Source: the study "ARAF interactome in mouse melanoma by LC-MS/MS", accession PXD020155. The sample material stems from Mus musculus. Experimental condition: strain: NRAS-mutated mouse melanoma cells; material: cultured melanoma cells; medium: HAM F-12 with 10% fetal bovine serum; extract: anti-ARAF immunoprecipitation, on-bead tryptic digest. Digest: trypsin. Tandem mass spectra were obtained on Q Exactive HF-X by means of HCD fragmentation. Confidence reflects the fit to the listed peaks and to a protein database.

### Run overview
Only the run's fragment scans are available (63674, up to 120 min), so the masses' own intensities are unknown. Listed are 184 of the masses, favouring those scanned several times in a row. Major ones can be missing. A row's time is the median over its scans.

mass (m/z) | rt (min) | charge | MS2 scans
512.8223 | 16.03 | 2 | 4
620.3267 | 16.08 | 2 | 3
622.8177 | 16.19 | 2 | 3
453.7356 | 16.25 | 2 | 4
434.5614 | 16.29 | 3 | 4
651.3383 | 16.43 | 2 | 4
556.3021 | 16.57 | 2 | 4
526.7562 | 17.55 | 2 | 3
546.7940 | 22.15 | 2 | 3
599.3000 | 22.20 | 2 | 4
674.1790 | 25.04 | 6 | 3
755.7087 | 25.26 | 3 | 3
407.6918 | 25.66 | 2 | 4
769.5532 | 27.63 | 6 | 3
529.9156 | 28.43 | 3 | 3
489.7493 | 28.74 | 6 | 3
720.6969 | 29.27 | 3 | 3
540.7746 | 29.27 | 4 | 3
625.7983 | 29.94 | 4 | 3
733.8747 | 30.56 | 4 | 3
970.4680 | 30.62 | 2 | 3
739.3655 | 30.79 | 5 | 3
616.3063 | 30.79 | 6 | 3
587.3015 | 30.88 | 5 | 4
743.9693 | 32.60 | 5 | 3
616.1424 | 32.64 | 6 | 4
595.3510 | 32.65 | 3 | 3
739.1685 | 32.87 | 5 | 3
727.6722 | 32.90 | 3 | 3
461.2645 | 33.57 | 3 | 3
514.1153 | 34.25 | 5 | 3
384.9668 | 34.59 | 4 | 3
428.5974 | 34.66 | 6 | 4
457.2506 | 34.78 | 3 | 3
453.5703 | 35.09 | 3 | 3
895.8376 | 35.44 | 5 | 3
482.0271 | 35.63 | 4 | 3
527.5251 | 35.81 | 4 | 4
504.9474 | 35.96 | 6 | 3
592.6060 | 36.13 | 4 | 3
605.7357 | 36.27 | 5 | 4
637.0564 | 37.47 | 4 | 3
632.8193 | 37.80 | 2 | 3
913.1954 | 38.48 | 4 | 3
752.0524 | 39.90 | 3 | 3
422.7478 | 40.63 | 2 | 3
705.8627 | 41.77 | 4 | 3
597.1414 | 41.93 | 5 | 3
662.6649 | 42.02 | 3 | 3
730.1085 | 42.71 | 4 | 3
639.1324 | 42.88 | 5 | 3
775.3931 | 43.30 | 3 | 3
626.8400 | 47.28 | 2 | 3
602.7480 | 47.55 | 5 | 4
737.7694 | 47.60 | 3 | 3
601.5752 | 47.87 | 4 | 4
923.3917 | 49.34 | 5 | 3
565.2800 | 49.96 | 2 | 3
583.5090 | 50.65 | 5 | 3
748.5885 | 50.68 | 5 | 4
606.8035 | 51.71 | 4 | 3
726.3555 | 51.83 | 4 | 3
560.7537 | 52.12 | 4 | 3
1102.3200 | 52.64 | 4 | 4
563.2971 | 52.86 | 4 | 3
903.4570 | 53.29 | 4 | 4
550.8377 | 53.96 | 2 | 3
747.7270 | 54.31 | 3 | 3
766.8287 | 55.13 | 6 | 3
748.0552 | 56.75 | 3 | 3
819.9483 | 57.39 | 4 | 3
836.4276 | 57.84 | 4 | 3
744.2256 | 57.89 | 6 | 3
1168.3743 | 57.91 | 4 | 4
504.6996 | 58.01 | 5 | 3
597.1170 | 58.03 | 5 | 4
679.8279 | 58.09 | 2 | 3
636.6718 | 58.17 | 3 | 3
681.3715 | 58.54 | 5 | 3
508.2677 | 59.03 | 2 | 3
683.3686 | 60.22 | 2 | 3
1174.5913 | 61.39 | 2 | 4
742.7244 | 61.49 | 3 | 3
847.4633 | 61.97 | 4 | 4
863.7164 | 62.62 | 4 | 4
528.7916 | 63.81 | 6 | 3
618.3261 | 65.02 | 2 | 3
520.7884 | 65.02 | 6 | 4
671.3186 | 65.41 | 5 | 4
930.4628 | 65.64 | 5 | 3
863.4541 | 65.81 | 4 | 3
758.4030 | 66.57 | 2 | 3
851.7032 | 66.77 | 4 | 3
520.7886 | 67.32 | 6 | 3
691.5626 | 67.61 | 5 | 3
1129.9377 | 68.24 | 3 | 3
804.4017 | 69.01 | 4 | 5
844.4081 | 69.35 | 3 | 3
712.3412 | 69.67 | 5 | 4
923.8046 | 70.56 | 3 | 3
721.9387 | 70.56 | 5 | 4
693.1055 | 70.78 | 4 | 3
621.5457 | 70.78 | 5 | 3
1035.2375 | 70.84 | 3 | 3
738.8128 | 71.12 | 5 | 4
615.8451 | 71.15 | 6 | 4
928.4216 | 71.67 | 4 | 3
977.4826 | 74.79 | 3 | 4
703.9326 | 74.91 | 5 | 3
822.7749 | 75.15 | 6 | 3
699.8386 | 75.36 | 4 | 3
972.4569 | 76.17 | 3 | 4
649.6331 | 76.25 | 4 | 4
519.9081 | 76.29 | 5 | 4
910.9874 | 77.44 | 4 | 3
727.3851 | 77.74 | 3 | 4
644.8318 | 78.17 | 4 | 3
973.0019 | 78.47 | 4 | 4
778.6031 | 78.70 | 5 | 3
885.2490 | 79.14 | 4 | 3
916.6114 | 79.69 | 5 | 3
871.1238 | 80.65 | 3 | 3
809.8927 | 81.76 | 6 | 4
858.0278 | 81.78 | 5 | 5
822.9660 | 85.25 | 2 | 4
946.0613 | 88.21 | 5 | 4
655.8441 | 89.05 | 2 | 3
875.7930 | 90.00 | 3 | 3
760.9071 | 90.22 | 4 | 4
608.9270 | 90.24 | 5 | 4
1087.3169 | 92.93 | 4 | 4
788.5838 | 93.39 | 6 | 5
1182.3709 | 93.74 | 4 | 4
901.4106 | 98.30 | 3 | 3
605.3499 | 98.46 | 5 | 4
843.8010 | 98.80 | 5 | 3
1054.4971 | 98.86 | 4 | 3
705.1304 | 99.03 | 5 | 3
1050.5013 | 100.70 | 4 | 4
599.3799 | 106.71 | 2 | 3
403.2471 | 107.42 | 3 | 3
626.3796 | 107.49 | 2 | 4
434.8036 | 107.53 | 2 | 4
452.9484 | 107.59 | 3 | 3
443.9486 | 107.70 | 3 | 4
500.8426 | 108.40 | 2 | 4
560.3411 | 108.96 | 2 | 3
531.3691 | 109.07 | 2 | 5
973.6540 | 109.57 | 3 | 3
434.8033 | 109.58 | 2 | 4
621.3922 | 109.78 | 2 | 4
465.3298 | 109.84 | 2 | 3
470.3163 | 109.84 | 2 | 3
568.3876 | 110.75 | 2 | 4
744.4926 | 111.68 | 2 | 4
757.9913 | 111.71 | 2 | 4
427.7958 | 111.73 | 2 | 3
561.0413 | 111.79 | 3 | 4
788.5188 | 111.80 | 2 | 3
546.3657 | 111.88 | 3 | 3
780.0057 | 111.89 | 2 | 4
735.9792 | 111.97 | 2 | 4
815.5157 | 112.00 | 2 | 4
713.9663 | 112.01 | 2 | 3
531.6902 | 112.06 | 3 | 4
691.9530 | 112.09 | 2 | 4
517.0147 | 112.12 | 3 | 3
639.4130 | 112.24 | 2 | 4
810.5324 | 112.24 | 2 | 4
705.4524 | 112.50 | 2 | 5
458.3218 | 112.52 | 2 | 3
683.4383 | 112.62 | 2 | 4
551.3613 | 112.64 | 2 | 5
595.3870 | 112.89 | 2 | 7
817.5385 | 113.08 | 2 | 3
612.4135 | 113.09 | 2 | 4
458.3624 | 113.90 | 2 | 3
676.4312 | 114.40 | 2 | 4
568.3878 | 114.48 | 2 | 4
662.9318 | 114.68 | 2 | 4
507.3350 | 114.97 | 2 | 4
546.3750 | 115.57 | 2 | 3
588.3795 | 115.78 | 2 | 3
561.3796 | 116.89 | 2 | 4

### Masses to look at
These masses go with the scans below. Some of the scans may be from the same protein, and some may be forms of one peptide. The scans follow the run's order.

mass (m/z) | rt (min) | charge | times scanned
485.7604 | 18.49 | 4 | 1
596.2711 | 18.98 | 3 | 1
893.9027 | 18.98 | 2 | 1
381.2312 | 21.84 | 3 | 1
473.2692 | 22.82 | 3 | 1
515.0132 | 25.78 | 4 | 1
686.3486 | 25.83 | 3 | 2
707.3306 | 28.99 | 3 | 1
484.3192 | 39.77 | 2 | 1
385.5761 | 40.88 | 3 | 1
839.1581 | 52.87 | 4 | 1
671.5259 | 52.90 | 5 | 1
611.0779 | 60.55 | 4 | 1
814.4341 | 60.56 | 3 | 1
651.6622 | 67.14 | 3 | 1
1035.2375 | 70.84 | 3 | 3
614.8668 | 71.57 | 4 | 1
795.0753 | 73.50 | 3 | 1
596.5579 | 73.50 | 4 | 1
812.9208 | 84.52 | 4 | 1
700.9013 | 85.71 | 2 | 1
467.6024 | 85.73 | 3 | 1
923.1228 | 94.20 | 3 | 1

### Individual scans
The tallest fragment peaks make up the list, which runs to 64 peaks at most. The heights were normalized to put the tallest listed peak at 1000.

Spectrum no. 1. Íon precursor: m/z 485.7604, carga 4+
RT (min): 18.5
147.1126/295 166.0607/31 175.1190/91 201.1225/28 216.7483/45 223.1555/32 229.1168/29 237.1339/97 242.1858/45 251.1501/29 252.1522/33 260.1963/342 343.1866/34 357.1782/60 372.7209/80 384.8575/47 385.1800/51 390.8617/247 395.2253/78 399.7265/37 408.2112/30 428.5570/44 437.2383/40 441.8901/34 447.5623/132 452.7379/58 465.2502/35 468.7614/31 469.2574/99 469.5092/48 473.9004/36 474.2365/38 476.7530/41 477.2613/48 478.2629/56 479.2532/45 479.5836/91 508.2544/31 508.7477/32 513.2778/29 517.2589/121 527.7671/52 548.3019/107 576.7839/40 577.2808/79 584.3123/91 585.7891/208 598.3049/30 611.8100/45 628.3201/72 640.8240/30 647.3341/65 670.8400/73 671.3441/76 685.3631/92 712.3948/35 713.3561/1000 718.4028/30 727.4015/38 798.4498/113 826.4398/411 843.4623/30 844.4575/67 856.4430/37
Best match: VHNPAGNRHAPAAVASKDK 90%
Protein: a variant or close relative of Testin (Tes, P47226)
Fragment annotation: 147.1126 y1, 477.2613 y4, 548.3019 y5, 718.4028 y7, 395.2253 y8²⁺, 237.1339 b2, 527.7671 b10²⁺, 611.8100 b12²⁺, 408.2112 b12³⁺, 647.3341 b13²⁺

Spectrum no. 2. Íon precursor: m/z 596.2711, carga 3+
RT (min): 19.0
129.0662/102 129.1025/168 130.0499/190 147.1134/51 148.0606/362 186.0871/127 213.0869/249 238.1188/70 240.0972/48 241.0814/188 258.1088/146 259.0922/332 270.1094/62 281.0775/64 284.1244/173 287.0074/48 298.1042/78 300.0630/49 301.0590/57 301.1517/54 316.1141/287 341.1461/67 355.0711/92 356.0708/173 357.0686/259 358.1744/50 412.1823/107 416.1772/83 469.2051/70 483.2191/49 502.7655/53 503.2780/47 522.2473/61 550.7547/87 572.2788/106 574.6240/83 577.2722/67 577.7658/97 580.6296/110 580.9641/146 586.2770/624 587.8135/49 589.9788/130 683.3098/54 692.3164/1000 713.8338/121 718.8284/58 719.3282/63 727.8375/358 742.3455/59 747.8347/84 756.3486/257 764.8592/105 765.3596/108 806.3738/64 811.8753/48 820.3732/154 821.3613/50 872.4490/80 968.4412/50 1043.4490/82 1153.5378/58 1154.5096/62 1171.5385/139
Best match: KGDDQNRQTGAPDAGQE 99%
Protein: T-complex protein 1 subunit gamma (Cct3, P80318)
Fragment annotation: 148.0606 y1, 301.1517 b3, 416.1772 b4, 522.2473 b9²⁺, 550.7547 b10²⁺, 1171.5385 b11, 586.2770 b11²⁺, 692.3164 b13²⁺, 727.8375 b14²⁺, 756.3486 b15²⁺, 820.3732 b16²⁺, 130.0499 y1-H2O, 258.1088 y2-H2O, 259.0922 y2-NH3, 316.1141 y3-NH3, 284.1244 b3-NH3, 1153.5378 b11-H2O, 1154.5096 b11-NH3, 577.2722 b11-H2O²⁺, 577.7658 b11-NH3²⁺, 683.3098 b13-H2O²⁺, 718.8284 b14-H2O²⁺, 719.3282 b14-NH3²⁺, 747.8347 b15-NH3²⁺, 811.8753 b16-NH3²⁺, 129.0662 int GA, 186.0871 int GQ, 213.0869 int PD, 341.1461 int GAPD, 358.1744 int QTGA, 469.2051 int PDAGQ

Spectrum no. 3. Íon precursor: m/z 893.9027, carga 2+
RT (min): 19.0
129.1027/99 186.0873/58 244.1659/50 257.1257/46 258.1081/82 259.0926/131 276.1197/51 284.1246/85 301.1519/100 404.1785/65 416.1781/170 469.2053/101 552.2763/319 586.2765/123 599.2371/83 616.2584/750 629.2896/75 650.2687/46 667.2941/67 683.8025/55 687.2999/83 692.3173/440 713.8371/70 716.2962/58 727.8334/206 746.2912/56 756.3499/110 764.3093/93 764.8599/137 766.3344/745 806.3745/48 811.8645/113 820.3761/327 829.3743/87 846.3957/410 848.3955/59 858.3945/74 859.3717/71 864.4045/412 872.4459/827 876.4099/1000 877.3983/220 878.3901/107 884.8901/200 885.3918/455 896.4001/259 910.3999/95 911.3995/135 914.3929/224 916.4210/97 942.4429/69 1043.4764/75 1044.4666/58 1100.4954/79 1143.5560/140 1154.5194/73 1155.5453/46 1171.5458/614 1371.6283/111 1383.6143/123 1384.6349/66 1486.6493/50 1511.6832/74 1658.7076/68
The same neutral mass as scan 2, in a different charge state and at about the same time. Shared peaks include that scan's b3, b4, b11, b11²⁺, b13²⁺, b14²⁺, b15²⁺ and b16²⁺.
Best match: KGDDQNRQTGAPDAGQE 99%
Protein: T-complex protein 1 subunit gamma (Cct3, P80318)
Fragment annotation: 276.1197 y2, 404.1785 y4, 616.2584 y6, 687.2999 y7, 1371.6283 y13, 1486.6493 y14, 1658.7076 y16, 301.1519 b3, 416.1781 b4, 942.4429 b8, 1043.4764 b9, 1100.4954 b10, 1171.5458 b11, 586.2765 b11²⁺, 1383.6143 b13, 692.3173 b13²⁺, 727.8334 b14²⁺, 1511.6832 b15, 756.3499 b15²⁺, 820.3761 b16²⁺, 258.1081 y2-H2O, 259.0926 y2-NH3, 599.2371 y6-NH3, 284.1246 b3-NH3, 1154.5194 b11-NH3, 683.8025 b13-NH3²⁺, 811.8645 b16-NH3²⁺, 1143.5560 a11, 884.8901 p-H2O²⁺, 885.3918 p-NH3²⁺, 186.0873 int GQ, 257.1257 int AGQ, 469.2053 int PDAGQ

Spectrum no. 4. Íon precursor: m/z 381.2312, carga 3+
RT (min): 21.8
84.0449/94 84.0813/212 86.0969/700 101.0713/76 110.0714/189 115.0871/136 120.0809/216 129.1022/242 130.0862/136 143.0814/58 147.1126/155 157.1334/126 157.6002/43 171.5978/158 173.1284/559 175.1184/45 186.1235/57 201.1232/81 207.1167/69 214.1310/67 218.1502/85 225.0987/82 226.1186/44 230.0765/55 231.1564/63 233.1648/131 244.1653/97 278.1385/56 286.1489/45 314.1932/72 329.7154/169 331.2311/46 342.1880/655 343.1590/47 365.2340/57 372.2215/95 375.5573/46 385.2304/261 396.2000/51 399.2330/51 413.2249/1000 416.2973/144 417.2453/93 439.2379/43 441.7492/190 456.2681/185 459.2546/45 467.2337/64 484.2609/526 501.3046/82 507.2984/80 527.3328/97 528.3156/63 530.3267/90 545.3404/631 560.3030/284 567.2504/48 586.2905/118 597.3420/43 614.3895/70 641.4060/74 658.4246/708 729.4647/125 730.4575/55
Best match: RGQAALERLK 99%
Protein: Large ribosomal subunit protein uL13 (Rpl13a, P19253)
Fragment annotation: 147.1126 y1, 416.2973 y3, 545.3404 y4, 658.4246 y5, 329.7154 y5²⁺, 729.4647 y6, 365.2340 y6²⁺, 214.1310 b2, 342.1880 b3, 171.5978 b3²⁺, 413.2249 b4, 207.1167 b4²⁺, 484.2609 b5, 597.3420 b6, 441.7492 b8²⁺, 129.1022 y1-H2O, 130.0862 y1-NH3, 527.3328 y4-H2O, 528.3156 y4-NH3, 456.2681 y8-NH3²⁺, 396.2000 b4-NH3, 467.2337 b5-NH3, 314.1932 a3, 385.2304 a4, 375.5573 p-NH3³⁺, 115.0871 int AA-CO, 143.0814 int AA, 286.1489 int ER, 399.2330 int LER, 84.0449 E-H2O immonium, 84.0813 K-NH3 immonium, 86.0969 L/I immonium, 101.0713 Q immonium

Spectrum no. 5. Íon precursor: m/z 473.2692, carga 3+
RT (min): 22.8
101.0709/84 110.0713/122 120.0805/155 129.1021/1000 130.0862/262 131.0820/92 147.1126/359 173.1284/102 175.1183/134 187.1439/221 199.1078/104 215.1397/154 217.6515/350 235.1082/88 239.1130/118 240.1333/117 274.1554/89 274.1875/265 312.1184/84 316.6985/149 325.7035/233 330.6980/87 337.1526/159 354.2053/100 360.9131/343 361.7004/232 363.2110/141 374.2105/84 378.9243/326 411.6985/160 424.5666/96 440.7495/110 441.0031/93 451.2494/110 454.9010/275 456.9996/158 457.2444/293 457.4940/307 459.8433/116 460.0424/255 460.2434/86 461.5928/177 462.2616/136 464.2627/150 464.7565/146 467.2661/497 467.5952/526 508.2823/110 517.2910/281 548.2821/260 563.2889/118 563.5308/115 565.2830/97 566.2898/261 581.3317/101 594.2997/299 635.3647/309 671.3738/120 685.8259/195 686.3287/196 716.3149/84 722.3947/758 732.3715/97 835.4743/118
Best match: QQKPTLSGQRFK 99%
Protein: eIF5-mimic protein 2 (Bzw1, Q9CQC6)
Fragment annotation: 147.1126 y1, 635.3647 y5, 722.3947 y6, 361.7004 y6²⁺, 835.4743 y7, 517.2910 y9²⁺, 581.3317 y10²⁺, 129.1021 y1-H2O, 130.0862 y1-NH3, 508.2823 y9-H2O²⁺, 239.1130 b2-H2O, 464.2627 b4-H2O, 566.2898 b5-NH3, 101.0709 a1, 467.2661 p-H2O³⁺, 467.5952 p-NH3³⁺, 120.0805 F immonium

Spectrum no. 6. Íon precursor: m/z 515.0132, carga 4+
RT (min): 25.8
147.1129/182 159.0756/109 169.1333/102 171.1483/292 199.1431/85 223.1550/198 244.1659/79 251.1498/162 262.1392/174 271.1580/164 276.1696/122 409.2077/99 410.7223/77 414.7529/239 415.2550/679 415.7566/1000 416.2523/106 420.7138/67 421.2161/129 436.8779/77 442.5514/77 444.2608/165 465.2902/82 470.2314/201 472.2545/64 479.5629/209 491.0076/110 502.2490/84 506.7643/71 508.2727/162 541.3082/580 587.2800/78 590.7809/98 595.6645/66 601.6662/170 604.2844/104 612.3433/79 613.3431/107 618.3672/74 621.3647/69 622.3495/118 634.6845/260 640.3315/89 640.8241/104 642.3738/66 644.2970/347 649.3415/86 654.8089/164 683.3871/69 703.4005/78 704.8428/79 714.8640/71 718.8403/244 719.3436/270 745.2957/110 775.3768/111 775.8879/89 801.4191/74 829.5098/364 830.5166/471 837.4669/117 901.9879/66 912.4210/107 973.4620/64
Best match: HITHDERPHGQQIVFKD 99%
Protein: BTB/POZ domain-containing adapter for CUL3-mediated RhoA degradation protein 1 (Kctd13, Q8BGV7)
Fragment annotation: 262.1392 y2, 409.2077 y3, 508.2727 y4, 621.3647 y5, 251.1498 b2, 604.2844 b5, 590.7809 b10²⁺, 654.8089 b11²⁺, 436.8779 b11³⁺, 718.8403 b12²⁺, 479.5629 b12³⁺, 775.3768 b13²⁺, 775.8879 y13-H2O²⁺, 223.1550 a2, 719.3436 b12²⁺ M+1

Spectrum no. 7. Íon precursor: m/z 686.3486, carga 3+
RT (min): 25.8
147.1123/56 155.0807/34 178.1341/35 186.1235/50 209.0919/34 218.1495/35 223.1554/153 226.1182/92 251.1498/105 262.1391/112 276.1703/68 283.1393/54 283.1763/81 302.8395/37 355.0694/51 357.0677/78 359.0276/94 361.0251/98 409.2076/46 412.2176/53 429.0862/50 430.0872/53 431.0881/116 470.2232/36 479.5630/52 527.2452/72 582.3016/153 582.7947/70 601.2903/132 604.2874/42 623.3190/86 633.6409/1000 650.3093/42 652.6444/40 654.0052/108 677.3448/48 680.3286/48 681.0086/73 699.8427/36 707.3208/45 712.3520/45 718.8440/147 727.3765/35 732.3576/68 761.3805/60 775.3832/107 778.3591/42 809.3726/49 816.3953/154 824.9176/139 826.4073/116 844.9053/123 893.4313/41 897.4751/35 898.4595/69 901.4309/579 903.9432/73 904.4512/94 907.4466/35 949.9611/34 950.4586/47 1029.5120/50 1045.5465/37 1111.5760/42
The same neutral mass as scan 6, in a different charge state and at about the same time. Recurring here: scan 6's b2, b5, b12²⁺, b13²⁺, y2 and y3.
Best match: HITHDERPHGQQIVFKD 90%
Protein: BTB/POZ domain-containing adapter for CUL3-mediated RhoA degradation protein 1 (Kctd13, Q8BGV7)
Fragment annotation: 262.1391 y2, 409.2076 y3, 727.3765 y12²⁺, 903.9432 y15²⁺, 251.1498 b2, 604.2874 b5, 718.8440 b12²⁺, 775.3832 b13²⁺, 824.9176 b14²⁺, 898.4595 b15²⁺, 844.9053 y14-NH3²⁺, 816.3953 b14-NH3²⁺, 223.1554 a2, 904.4512 y15²⁺ M+1

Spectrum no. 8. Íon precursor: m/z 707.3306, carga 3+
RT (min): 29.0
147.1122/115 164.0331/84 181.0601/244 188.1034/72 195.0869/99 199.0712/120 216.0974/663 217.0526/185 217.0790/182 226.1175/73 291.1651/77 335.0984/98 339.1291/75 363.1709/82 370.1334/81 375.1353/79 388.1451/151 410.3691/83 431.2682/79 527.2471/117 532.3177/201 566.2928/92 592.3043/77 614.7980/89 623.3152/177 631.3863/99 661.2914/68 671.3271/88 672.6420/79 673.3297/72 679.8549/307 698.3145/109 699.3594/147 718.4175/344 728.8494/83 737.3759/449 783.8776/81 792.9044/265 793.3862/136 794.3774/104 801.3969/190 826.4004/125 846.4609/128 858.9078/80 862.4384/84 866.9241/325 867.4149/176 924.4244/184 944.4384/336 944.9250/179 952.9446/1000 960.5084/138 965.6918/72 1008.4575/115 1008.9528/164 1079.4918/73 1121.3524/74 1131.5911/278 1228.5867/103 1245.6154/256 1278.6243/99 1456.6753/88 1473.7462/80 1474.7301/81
Best match: SQGDMQDLNGNNQSVTRQK 99%
Protein: Signal transducer and activator of transcription 3 (Stat3, P42227)
Fragment annotation: 147.1122 y1, 431.2682 y3, 532.3177 y4, 631.3863 y5, 718.4175 y6, 960.5084 y8, 1131.5911 y10, 566.2928 y10²⁺, 1245.6154 y11, 623.3152 y11²⁺, 679.8549 y12²⁺, 1473.7462 y13, 737.3759 y13²⁺, 801.3969 y14²⁺, 866.9241 y15²⁺, 924.4244 y16²⁺, 952.9446 y17²⁺, 216.0974 b2, 388.1451 b4, 1228.5867 y11-NH3, 614.7980 y11-NH3²⁺, 728.8494 y13-NH3²⁺, 792.9044 y14-NH3²⁺, 944.4384 y17-NH3²⁺, 1008.4575 y18-NH3²⁺, 199.0712 b2-NH3, 370.1334 b4-H2O, 188.1034 a2, 1008.9528 y18-NH3²⁺ M+1

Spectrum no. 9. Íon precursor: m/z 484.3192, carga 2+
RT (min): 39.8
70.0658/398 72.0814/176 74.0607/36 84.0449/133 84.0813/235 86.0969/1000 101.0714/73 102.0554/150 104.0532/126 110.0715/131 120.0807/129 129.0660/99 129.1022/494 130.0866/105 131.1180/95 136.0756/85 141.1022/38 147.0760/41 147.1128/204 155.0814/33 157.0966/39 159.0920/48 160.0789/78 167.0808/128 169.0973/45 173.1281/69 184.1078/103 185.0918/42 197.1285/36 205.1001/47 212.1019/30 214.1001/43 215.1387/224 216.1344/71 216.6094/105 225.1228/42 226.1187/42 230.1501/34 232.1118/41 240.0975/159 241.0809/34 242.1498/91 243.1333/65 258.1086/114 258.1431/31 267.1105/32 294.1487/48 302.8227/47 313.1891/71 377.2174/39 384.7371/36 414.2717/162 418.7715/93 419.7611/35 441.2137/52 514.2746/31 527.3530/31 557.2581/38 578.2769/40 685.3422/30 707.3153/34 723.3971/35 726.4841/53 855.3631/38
Best match: IQAKIPGLK 98%
Protein: Reticulon-4 (Rtn4, Q99P72)
Fragment annotation: 147.1128 y1, 414.2717 y4, 527.3530 y5, 726.4841 y7, 242.1498 b2, 313.1891 b3, 129.1022 y1-H2O, 130.0866 y1-NH3, 225.1228 b2-NH3, 70.0658 P immonium, 84.0449 Q-NH3 immonium, 84.0813 K-NH3 immonium, 86.0969 L/I immonium, 101.0714 Q immonium

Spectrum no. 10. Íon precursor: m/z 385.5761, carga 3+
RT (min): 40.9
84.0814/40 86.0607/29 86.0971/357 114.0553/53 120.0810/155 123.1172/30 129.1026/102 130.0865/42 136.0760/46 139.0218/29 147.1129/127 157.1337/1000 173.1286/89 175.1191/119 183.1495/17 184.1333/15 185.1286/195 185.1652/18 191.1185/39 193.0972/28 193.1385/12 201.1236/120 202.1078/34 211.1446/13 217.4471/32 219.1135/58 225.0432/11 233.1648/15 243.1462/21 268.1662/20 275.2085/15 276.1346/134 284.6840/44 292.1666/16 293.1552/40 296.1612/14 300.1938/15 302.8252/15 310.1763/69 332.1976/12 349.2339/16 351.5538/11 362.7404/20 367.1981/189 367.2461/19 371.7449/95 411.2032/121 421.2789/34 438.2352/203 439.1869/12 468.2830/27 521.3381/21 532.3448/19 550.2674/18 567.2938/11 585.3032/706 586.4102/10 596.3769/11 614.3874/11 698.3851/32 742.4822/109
Best match: (+42.01)-ASLVPLKEKK 99%
Protein: ATP synthase F(0) complex subunit f, mitochondrial (Atp5mf, P56135)
Fragment annotation: 147.1129 y1, 275.2085 y2, 532.3448 y4, 742.4822 y6, 371.7449 y6²⁺, 421.2789 y7²⁺, 521.3381 y9²⁺, 114.0553 b1, 129.1026 y1-H2O, 130.0865 y1-NH3, 362.7404 y6-H2O²⁺, 296.1612 b3-H2O, 86.0607 a1, 84.0814 K-NH3 immonium, 86.0971 L/I immonium

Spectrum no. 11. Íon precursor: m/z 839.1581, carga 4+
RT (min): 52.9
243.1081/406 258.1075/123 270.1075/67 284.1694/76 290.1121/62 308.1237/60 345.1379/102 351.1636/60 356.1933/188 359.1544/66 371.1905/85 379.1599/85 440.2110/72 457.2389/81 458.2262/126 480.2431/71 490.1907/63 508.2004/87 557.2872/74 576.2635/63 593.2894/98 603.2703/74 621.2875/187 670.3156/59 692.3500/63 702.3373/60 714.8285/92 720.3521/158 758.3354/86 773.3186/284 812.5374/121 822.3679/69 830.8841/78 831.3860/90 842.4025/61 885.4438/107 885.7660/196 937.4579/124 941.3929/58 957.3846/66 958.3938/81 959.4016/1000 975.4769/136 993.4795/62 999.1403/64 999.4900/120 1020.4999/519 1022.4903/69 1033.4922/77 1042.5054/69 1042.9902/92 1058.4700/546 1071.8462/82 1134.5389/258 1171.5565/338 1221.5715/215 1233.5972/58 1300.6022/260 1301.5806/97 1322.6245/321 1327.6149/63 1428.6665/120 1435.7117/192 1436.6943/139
Best match: AADTANGVELEAPRQEPSFHVSSWEKEGSPK 90%
Protein: Proline-rich coiled-coil 2B (Prrc2b, F8WHT3)
Fragment annotation: 1134.5389 y10, 1233.5972 y11, 842.4025 y22³⁺, 885.4438 y23³⁺, 937.4579 y25³⁺, 975.4769 y26³⁺, 999.1403 y27³⁺, 258.1075 b3, 359.1544 b4, 371.1905 y4-NH3, 1221.5715 b13-H2O
Apparently also in the isolation window: YSGAELVWCQEEHK/2 at m/z 839.88, with 284.1694 y2, 308.1237 b3, 379.1599 b4, 508.2004 b5, 621.2875 b6, 670.3156 y5, 720.3521 b7, 773.3186 y6, 959.4016 y7, 1058.4700 y8, 1171.5565 y9

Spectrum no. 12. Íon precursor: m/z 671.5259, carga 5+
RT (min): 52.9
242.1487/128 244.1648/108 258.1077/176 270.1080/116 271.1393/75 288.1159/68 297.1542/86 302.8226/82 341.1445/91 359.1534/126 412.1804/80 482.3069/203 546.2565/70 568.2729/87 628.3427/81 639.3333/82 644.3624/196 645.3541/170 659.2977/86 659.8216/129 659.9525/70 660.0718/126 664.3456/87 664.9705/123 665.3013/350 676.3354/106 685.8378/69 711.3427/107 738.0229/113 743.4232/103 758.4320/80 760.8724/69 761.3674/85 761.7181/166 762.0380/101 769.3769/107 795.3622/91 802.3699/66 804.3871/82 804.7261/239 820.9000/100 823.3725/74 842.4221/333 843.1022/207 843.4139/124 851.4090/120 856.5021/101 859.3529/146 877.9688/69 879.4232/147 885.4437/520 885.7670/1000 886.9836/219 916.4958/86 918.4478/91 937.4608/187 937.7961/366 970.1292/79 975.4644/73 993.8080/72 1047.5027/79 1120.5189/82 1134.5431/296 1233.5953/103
Same neutral mass as scan 11, at another charge and at about the same time. Recurring here: scan 11's b3, b4, y10, y11, y22³⁺, y23³⁺, y25³⁺ and y26³⁺.
Best match: AADTANGVELEAPRQEPSFHVSSWEKEGSPK 99%
Protein: Proline-rich coiled-coil 2B (Prrc2b, F8WHT3)
Fragment annotation: 244.1648 y2, 645.3541 y6, 1047.5027 y9, 1134.5431 y10, 1233.5953 y11, 685.8378 y12²⁺, 851.4090 y15²⁺, 738.0229 y19³⁺, 761.7181 y20³⁺, 804.7261 y21³⁺, 842.4221 y22³⁺, 885.4437 y23³⁺, 918.4478 y24³⁺, 937.4608 y25³⁺, 975.4644 y26³⁺, 258.1077 b3, 359.1534 b4, 341.1445 b4-H2O, 412.1804 b5-H2O, 270.1080 int ADT-H2O, 271.1393 int NGV, 288.1159 int ADT, 937.7961 y25³⁺ M+1

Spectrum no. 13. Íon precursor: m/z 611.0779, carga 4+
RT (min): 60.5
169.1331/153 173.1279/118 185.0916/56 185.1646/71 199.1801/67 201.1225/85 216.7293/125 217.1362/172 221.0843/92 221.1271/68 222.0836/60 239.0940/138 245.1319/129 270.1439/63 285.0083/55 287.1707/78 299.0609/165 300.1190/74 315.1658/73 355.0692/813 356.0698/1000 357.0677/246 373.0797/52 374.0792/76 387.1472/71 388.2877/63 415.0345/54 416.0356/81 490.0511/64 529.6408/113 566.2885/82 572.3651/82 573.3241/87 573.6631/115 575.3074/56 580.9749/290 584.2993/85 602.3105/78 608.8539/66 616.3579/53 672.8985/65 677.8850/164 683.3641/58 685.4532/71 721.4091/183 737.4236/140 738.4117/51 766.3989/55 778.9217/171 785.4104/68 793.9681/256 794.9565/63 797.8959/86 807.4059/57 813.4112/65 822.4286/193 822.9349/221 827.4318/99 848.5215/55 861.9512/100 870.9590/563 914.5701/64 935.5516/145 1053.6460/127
Best match: GTGVVTSVPSDSPDDLAALRDLKK 90%
Protein: Leucine--tRNA ligase, cytoplasmic (Lars1, Q8BMJ2)
Fragment annotation: 388.2877 y3, 914.5701 y8, 677.8850 y12²⁺, 721.4091 y13²⁺, 778.9217 y14²⁺, 822.4286 y15²⁺, 870.9590 y16²⁺, 580.9749 y16³⁺, 315.1658 b4, 602.3105 b7, 861.9512 y16-H2O²⁺, 584.2993 b7-H2O, 683.3641 b8-H2O, 287.1707 a4, 300.1190 int PSD, 387.1472 int PSDS, 822.9349 y15²⁺ M+1

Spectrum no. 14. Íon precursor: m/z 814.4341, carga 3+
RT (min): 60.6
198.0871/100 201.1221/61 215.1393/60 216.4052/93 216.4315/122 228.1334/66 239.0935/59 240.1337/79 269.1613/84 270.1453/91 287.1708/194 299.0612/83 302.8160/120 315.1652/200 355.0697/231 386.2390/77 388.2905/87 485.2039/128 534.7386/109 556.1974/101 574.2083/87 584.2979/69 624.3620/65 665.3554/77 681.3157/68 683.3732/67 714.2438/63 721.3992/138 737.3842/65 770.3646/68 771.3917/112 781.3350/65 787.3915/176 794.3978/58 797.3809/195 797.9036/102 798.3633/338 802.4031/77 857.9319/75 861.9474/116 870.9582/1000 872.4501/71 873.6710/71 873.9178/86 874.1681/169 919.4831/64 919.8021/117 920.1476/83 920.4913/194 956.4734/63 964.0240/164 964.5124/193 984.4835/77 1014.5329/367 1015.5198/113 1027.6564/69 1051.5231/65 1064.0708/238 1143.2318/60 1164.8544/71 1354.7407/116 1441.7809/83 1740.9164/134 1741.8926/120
Same neutral mass as scan 13, at another charge and at about the same time. Recurring here: that scan's b4, y3, y13²⁺ and y16²⁺.
Best match: GTGVVTSVPSDSPDDLAALRDLKK 90%
Protein: Leucine--tRNA ligase, cytoplasmic (Lars1, Q8BMJ2)
Fragment annotation: 388.2905 y3, 1027.6564 y9, 1441.7809 y13, 721.3992 y13²⁺, 1740.9164 y16, 870.9582 y16²⁺, 920.4913 y17²⁺, 1014.5329 y19²⁺, 1064.0708 y20²⁺, 315.1652 b4, 861.9474 y16-H2O²⁺, 198.0871 b3-H2O, 584.2979 b7-H2O, 683.3732 b8-H2O, 287.1708 a4

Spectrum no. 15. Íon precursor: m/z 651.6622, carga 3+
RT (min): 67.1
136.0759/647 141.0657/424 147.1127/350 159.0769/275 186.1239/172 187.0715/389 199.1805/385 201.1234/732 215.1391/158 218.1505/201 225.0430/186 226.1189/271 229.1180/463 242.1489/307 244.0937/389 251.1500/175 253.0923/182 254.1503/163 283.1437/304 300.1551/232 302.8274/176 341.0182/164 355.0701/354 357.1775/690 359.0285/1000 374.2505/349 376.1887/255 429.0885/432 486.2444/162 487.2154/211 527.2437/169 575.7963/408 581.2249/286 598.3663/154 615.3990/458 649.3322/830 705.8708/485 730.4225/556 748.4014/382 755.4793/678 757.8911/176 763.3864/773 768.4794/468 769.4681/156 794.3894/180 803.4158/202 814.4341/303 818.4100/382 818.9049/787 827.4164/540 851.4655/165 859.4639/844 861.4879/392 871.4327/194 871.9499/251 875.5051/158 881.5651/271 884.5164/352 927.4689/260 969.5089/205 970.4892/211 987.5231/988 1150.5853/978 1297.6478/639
Best match: ADIQDIFYQEDQIRAK 99%
Protein: Small ribosomal subunit protein mS23 (Mrps23, Q8VE22)
Fragment annotation: 147.1127 y1, 218.1505 y2, 374.2505 y3, 615.3990 y5, 730.4225 y6, 859.4639 y7, 987.5231 y8, 1150.5853 y9, 575.7963 y9²⁺, 1297.6478 y10, 649.3322 y10²⁺, 705.8708 y11²⁺, 763.3864 y12²⁺, 827.4164 y13²⁺, 187.0715 b2, 300.1551 b3, 201.1234 y2-NH3, 598.3663 y5-NH3, 969.5089 y8-H2O, 970.4892 y8-NH3, 818.4100 y13-H2O²⁺, 818.9049 y13-NH3²⁺, 159.0769 a2, 229.1180 int DI, 242.1489 int IQ, 244.0937 int QD, 357.1775 int DIQ, 376.1887 int DIF, 136.0759 Y immonium

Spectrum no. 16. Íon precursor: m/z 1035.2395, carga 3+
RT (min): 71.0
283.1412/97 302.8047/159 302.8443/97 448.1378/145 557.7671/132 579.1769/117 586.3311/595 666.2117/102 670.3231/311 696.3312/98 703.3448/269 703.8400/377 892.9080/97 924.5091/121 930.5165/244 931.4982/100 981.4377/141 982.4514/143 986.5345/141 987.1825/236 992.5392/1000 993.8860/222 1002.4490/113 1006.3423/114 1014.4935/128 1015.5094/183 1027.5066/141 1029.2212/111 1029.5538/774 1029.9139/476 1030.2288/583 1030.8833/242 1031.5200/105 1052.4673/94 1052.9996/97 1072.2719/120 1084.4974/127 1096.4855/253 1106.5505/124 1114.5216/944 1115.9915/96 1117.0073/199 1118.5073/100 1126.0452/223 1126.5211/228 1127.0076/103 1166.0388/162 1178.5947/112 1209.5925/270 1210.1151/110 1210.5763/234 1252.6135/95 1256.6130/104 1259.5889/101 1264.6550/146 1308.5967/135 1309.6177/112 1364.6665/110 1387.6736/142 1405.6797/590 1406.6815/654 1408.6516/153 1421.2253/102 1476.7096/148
Best match: no confident match

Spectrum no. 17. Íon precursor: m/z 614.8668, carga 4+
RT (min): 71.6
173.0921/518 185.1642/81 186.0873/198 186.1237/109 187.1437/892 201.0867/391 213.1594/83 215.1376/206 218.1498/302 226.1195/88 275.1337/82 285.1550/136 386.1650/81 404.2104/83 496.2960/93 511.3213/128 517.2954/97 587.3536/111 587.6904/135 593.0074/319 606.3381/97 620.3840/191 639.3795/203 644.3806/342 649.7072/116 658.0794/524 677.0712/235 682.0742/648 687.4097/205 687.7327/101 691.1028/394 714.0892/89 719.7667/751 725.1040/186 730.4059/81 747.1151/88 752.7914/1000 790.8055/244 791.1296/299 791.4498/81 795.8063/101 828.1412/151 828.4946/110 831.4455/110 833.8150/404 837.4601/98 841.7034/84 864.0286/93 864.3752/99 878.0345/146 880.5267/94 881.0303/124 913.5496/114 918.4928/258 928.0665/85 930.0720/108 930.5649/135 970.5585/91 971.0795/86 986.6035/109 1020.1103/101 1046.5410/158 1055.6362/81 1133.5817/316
Best match: AEGQVLVLDGRGHLLGRLAAIVAK 90%
Protein: Large ribosomal subunit protein uL13 (Rpl13a, P19253)
Fragment annotation: 218.1498 y2, 511.3213 y15³⁺, 880.5267 y17²⁺, 587.3536 y17³⁺, 930.0720 y18²⁺, 620.3840 y18³⁺, 986.6035 y19²⁺, 658.0794 y19³⁺, 691.1028 y20³⁺, 752.7914 y22³⁺, 795.8063 y23³⁺, 201.0867 b2, 386.1650 b4, 714.0892 b21³⁺, 747.1151 b22³⁺, 173.0921 a2, 285.1550 int GQV, 587.6904 y17³⁺ M+1, 881.0303 y17²⁺ M+1

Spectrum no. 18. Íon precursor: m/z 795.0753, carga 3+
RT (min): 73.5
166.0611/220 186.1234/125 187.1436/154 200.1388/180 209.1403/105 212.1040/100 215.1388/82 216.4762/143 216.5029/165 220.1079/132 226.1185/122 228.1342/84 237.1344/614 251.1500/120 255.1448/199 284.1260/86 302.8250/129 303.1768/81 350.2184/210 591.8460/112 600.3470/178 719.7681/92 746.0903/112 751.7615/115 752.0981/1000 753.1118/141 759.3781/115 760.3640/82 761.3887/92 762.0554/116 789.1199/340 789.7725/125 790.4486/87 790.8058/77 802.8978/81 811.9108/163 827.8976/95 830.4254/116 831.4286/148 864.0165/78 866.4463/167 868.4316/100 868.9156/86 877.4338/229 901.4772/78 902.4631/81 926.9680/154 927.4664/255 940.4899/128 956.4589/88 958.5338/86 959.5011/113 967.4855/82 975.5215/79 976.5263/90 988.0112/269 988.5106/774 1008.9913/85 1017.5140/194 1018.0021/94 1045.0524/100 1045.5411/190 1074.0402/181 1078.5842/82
Best match: VHLTENGLRTDIGDTMVYLVH 90%
Protein: Leucine--tRNA ligase, cytoplasmic (Lars1, Q8BMJ2)
Fragment annotation: 255.1448 y2, 761.3887 y6, 902.4631 y16²⁺, 1017.5140 y18²⁺, 1074.0402 y19²⁺, 762.0554 y20³⁺, 237.1344 b2, 350.2184 b3, 811.9108 b15²⁺, 877.4338 b16²⁺, 926.9680 b17²⁺, 1008.9913 y18-NH3²⁺, 802.8978 b15-H2O²⁺, 868.4316 b16-H2O²⁺, 868.9156 b16-NH3²⁺, 209.1403 a2, 927.4664 b17²⁺ M+1

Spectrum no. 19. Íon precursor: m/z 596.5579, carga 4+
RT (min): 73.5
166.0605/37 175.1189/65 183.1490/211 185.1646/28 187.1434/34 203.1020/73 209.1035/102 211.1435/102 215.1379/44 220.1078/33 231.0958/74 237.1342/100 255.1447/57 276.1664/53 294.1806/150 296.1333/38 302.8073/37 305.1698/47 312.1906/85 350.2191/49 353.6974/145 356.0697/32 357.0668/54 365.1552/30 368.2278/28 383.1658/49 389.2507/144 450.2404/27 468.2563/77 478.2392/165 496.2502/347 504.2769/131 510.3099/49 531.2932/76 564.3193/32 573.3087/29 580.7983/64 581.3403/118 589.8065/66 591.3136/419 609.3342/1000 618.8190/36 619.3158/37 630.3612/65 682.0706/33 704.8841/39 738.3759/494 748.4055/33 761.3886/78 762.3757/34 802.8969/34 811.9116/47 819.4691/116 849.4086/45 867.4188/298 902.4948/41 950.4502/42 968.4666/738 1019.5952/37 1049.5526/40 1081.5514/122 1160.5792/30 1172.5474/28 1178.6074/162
The same neutral mass as scan 18, at another charge and at about the same time. Shared peaks include scan 18's b2, b3, b15²⁺ and y2.
Best match: VHLTENGLRTDIGDTMVYLVH 90%
Protein: Leucine--tRNA ligase, cytoplasmic (Lars1, Q8BMJ2)
Fragment annotation: 255.1447 y2, 368.2278 y3, 531.2932 y4, 630.3612 y5, 237.1342 b2, 350.2191 b3, 618.8190 b11²⁺, 811.9116 b15²⁺, 802.8969 b15-H2O²⁺, 619.3158 b11²⁺ M+1
Apparently also in the isolation window: HASSILPITEFSDITR/3 at m/z 596.32, with 175.1189 y1, 209.1035 b2, 276.1664 y2, 296.1333 b3, 383.1658 b4, 389.2507 y3, 496.2502 b5, 504.2769 y4, 609.3342 b6, 738.3759 y6, 819.4691 b8, 867.4188 y7, 968.4666 y8, 1081.5514 y9, 1178.6074 y10

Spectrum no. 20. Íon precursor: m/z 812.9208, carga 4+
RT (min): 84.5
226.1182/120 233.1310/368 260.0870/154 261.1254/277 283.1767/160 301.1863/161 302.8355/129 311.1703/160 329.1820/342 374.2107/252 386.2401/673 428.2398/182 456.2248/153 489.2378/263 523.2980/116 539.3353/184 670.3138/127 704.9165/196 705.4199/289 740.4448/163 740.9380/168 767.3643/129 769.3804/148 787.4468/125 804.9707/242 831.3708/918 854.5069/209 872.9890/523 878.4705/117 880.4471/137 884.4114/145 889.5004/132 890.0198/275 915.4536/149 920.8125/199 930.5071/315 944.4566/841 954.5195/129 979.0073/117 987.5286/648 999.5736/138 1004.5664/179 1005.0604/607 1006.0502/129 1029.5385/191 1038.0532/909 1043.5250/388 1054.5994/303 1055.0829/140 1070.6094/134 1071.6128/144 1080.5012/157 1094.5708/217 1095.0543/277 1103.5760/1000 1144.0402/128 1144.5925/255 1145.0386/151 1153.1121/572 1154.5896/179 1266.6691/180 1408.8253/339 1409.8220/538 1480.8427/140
Best match: M(+15.99)LLDPMGGIVMTNDGNAILREIQVQHPAAK 99%
Protein: T-complex protein 1 subunit gamma (Cct3, P80318)
Fragment annotation: 386.2401 y4, 523.2980 y5, 872.9890 y16²⁺, 930.5071 y17²⁺, 987.5286 y18²⁺, 1038.0532 y19²⁺, 1103.5760 y20²⁺, 1153.1121 y21²⁺, 1266.6691 y24²⁺, 920.8125 y26³⁺, 261.1254 b2, 374.2107 b3, 489.2378 b4, 831.3708 b8, 944.4566 b9, 1043.5250 b10, 979.0073 y18-NH3²⁺, 1029.5385 y19-NH3²⁺, 1094.5708 y20-H2O²⁺, 1095.0543 y20-NH3²⁺, 1144.5925 y21-NH3²⁺, 233.1310 a2, 456.2248 int PMGGI

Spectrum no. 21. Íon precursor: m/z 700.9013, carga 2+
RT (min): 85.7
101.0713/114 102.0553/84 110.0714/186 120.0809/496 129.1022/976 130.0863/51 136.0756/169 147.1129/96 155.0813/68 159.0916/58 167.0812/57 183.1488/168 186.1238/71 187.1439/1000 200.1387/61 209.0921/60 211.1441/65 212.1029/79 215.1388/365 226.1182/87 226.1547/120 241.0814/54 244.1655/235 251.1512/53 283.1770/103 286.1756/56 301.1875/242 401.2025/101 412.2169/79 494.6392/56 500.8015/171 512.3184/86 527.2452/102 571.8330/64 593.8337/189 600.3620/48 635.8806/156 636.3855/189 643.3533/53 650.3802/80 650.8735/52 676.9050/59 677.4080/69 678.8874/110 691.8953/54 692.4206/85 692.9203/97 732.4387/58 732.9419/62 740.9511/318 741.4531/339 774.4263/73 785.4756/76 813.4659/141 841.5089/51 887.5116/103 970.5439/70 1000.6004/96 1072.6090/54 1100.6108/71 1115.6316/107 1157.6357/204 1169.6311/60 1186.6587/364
Best match: TIADIIRTCLGPK 99%
Protein: T-complex protein 1 subunit gamma (Cct3, P80318)
Fragment annotation: 147.1129 y1, 244.1655 y2, 301.1875 y3, 774.4263 y7, 887.5116 y8, 1000.6004 y9, 500.8015 y9²⁺, 1115.6316 y10, 1186.6587 y11, 593.8337 y11²⁺, 650.3802 y12²⁺, 215.1388 b2, 286.1756 b3, 401.2025 b4, 1100.6108 b10, 1157.6357 b11, 129.1022 y1-H2O, 130.0863 y1-NH3, 226.1547 y2-H2O, 283.1770 y3-H2O, 1169.6311 y11-NH3, 187.1439 a2, 691.8953 p-H2O²⁺

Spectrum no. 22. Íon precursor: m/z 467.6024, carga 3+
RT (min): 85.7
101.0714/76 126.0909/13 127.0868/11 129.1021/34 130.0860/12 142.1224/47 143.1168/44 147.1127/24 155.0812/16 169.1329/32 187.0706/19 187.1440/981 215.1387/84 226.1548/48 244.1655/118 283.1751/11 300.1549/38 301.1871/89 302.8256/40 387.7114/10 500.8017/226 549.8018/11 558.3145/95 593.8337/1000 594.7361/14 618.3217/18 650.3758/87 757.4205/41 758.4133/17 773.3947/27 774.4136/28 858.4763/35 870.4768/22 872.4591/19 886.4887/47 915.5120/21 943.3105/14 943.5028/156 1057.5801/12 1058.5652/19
The same neutral mass as scan 21, in a different charge state and at about the same time. Shared peaks include that scan's b2, y1, y2, y3, y9²⁺, y11²⁺ and y12²⁺.
Best match: TIADIIRTCLGPK 99%
Protein: T-complex protein 1 subunit gamma (Cct3, P80318)
Fragment annotation: 147.1127 y1, 244.1655 y2, 301.1871 y3, 618.3217 y6, 500.8017 y9²⁺, 558.3145 y10²⁺, 593.8337 y11²⁺, 650.3758 y12²⁺, 215.1387 b2, 129.1021 y1-H2O, 130.0860 y1-NH3, 226.1548 y2-H2O, 283.1751 y3-H2O, 549.8018 y10-NH3²⁺, 187.1440 a2, 127.0868 int GP-CO, 155.0812 int GP, 187.0706 int AD, 300.1549 int IAD

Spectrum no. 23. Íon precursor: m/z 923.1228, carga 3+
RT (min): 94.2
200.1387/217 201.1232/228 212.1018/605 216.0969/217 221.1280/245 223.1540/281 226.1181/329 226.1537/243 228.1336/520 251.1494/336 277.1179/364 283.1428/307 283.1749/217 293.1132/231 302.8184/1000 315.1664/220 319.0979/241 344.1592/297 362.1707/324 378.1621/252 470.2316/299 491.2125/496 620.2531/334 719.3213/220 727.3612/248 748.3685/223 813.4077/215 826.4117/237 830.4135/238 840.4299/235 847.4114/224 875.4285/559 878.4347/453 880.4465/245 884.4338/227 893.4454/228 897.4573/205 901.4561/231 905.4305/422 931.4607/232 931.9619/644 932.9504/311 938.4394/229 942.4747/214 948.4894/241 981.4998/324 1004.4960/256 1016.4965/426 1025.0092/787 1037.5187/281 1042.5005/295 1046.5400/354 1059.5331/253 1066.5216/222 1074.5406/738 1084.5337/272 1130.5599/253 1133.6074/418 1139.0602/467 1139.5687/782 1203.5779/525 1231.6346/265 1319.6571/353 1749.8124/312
Best match: (+42.01)-ATFEEVSVLGFEEFDKAVKEHEGK 90%
Protein: Thioredoxin domain-containing protein 17 (Txndc17, Q9CQM5)
Fragment annotation: 470.2316 y4, 727.3612 y6, 897.4573 y8, 1749.8124 y15, 875.4285 y15²⁺, 931.9619 y16²⁺, 981.4998 y17²⁺, 1025.0092 y18²⁺, 1074.5406 y19²⁺, 1139.0602 y20²⁺, 1203.5779 y21²⁺, 362.1707 b3, 491.2125 b4, 620.2531 b5, 719.3213 b6, 905.4305 b8, 315.1664 y3-H2O, 880.4465 y8-NH3, 1016.4965 y18-NH3²⁺, 1130.5599 y20-NH3²⁺, 344.1592 b3-H2O, 378.1621 int TFE, 1139.5687 y20²⁺ M+1

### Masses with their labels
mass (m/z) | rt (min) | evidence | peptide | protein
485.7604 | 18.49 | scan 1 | VHNPAGNRHAPAAVASKDK | a variant or close relative of Tes
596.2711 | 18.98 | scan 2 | KGDDQNRQTGAPDAGQE | Cct3
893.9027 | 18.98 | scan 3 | KGDDQNRQTGAPDAGQE | Cct3
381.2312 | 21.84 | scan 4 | RGQAALERLK | Rpl13a
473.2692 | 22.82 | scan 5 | QQKPTLSGQRFK | Bzw1
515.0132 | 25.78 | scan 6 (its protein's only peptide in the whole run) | HITHDERPHGQQIVFKD | Kctd13 (rests on one peptide)
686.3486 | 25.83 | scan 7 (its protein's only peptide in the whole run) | HITHDERPHGQQIVFKD | Kctd13 (rests on one peptide)
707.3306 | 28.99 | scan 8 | SQGDMQDLNGNNQSVTRQK | Stat3
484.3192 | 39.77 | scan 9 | IQAKIPGLK | Rtn4
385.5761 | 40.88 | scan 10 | (+42.01)-ASLVPLKEKK | Atp5mf
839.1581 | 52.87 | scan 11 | AADTANGVELEAPRQEPSFHVSSWEKEGSPK | Prrc2b
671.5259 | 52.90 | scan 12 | AADTANGVELEAPRQEPSFHVSSWEKEGSPK | Prrc2b
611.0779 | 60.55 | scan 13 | GTGVVTSVPSDSPDDLAALRDLKK | Lars1
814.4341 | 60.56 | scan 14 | GTGVVTSVPSDSPDDLAALRDLKK | Lars1
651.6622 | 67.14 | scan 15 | ADIQDIFYQEDQIRAK | Mrps23
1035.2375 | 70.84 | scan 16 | unknown | -
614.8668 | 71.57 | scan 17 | AEGQVLVLDGRGHLLGRLAAIVAK | Rpl13a
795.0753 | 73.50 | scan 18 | VHLTENGLRTDIGDTMVYLVH | Lars1
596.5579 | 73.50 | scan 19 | VHLTENGLRTDIGDTMVYLVH | Lars1
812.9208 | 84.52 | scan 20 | M(+15.99)LLDPMGGIVMTNDGNAILREIQVQHPAAK | Cct3
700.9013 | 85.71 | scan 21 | TIADIIRTCLGPK | Cct3
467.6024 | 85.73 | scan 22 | TIADIIRTCLGPK | Cct3
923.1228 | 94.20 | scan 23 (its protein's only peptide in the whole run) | (+42.01)-ATFEEVSVLGFEEFDKAVKEHEGK | Txndc17 (rests on one peptide)

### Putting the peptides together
- Scans 2, 3, 20, 21 and 22: 3 peptides of T-complex protein 1 subunit gamma (Cct3, P80318). These scans cover residues 32-44, 49-78 and 529-545 of its 545 residues.
- Scans 4 and 17: 2 peptides of Large ribosomal subunit protein uL13 (Rpl13a, P19253). These scans cover residues 2-25 and 94-103 of its 203 residues.
- Scans 13, 14, 18 and 19: 2 peptides of Leucine--tRNA ligase, cytoplasmic (Lars1, Q8BMJ2). These scans cover residues 387-410 and 1158-1178 of its 1178 residues.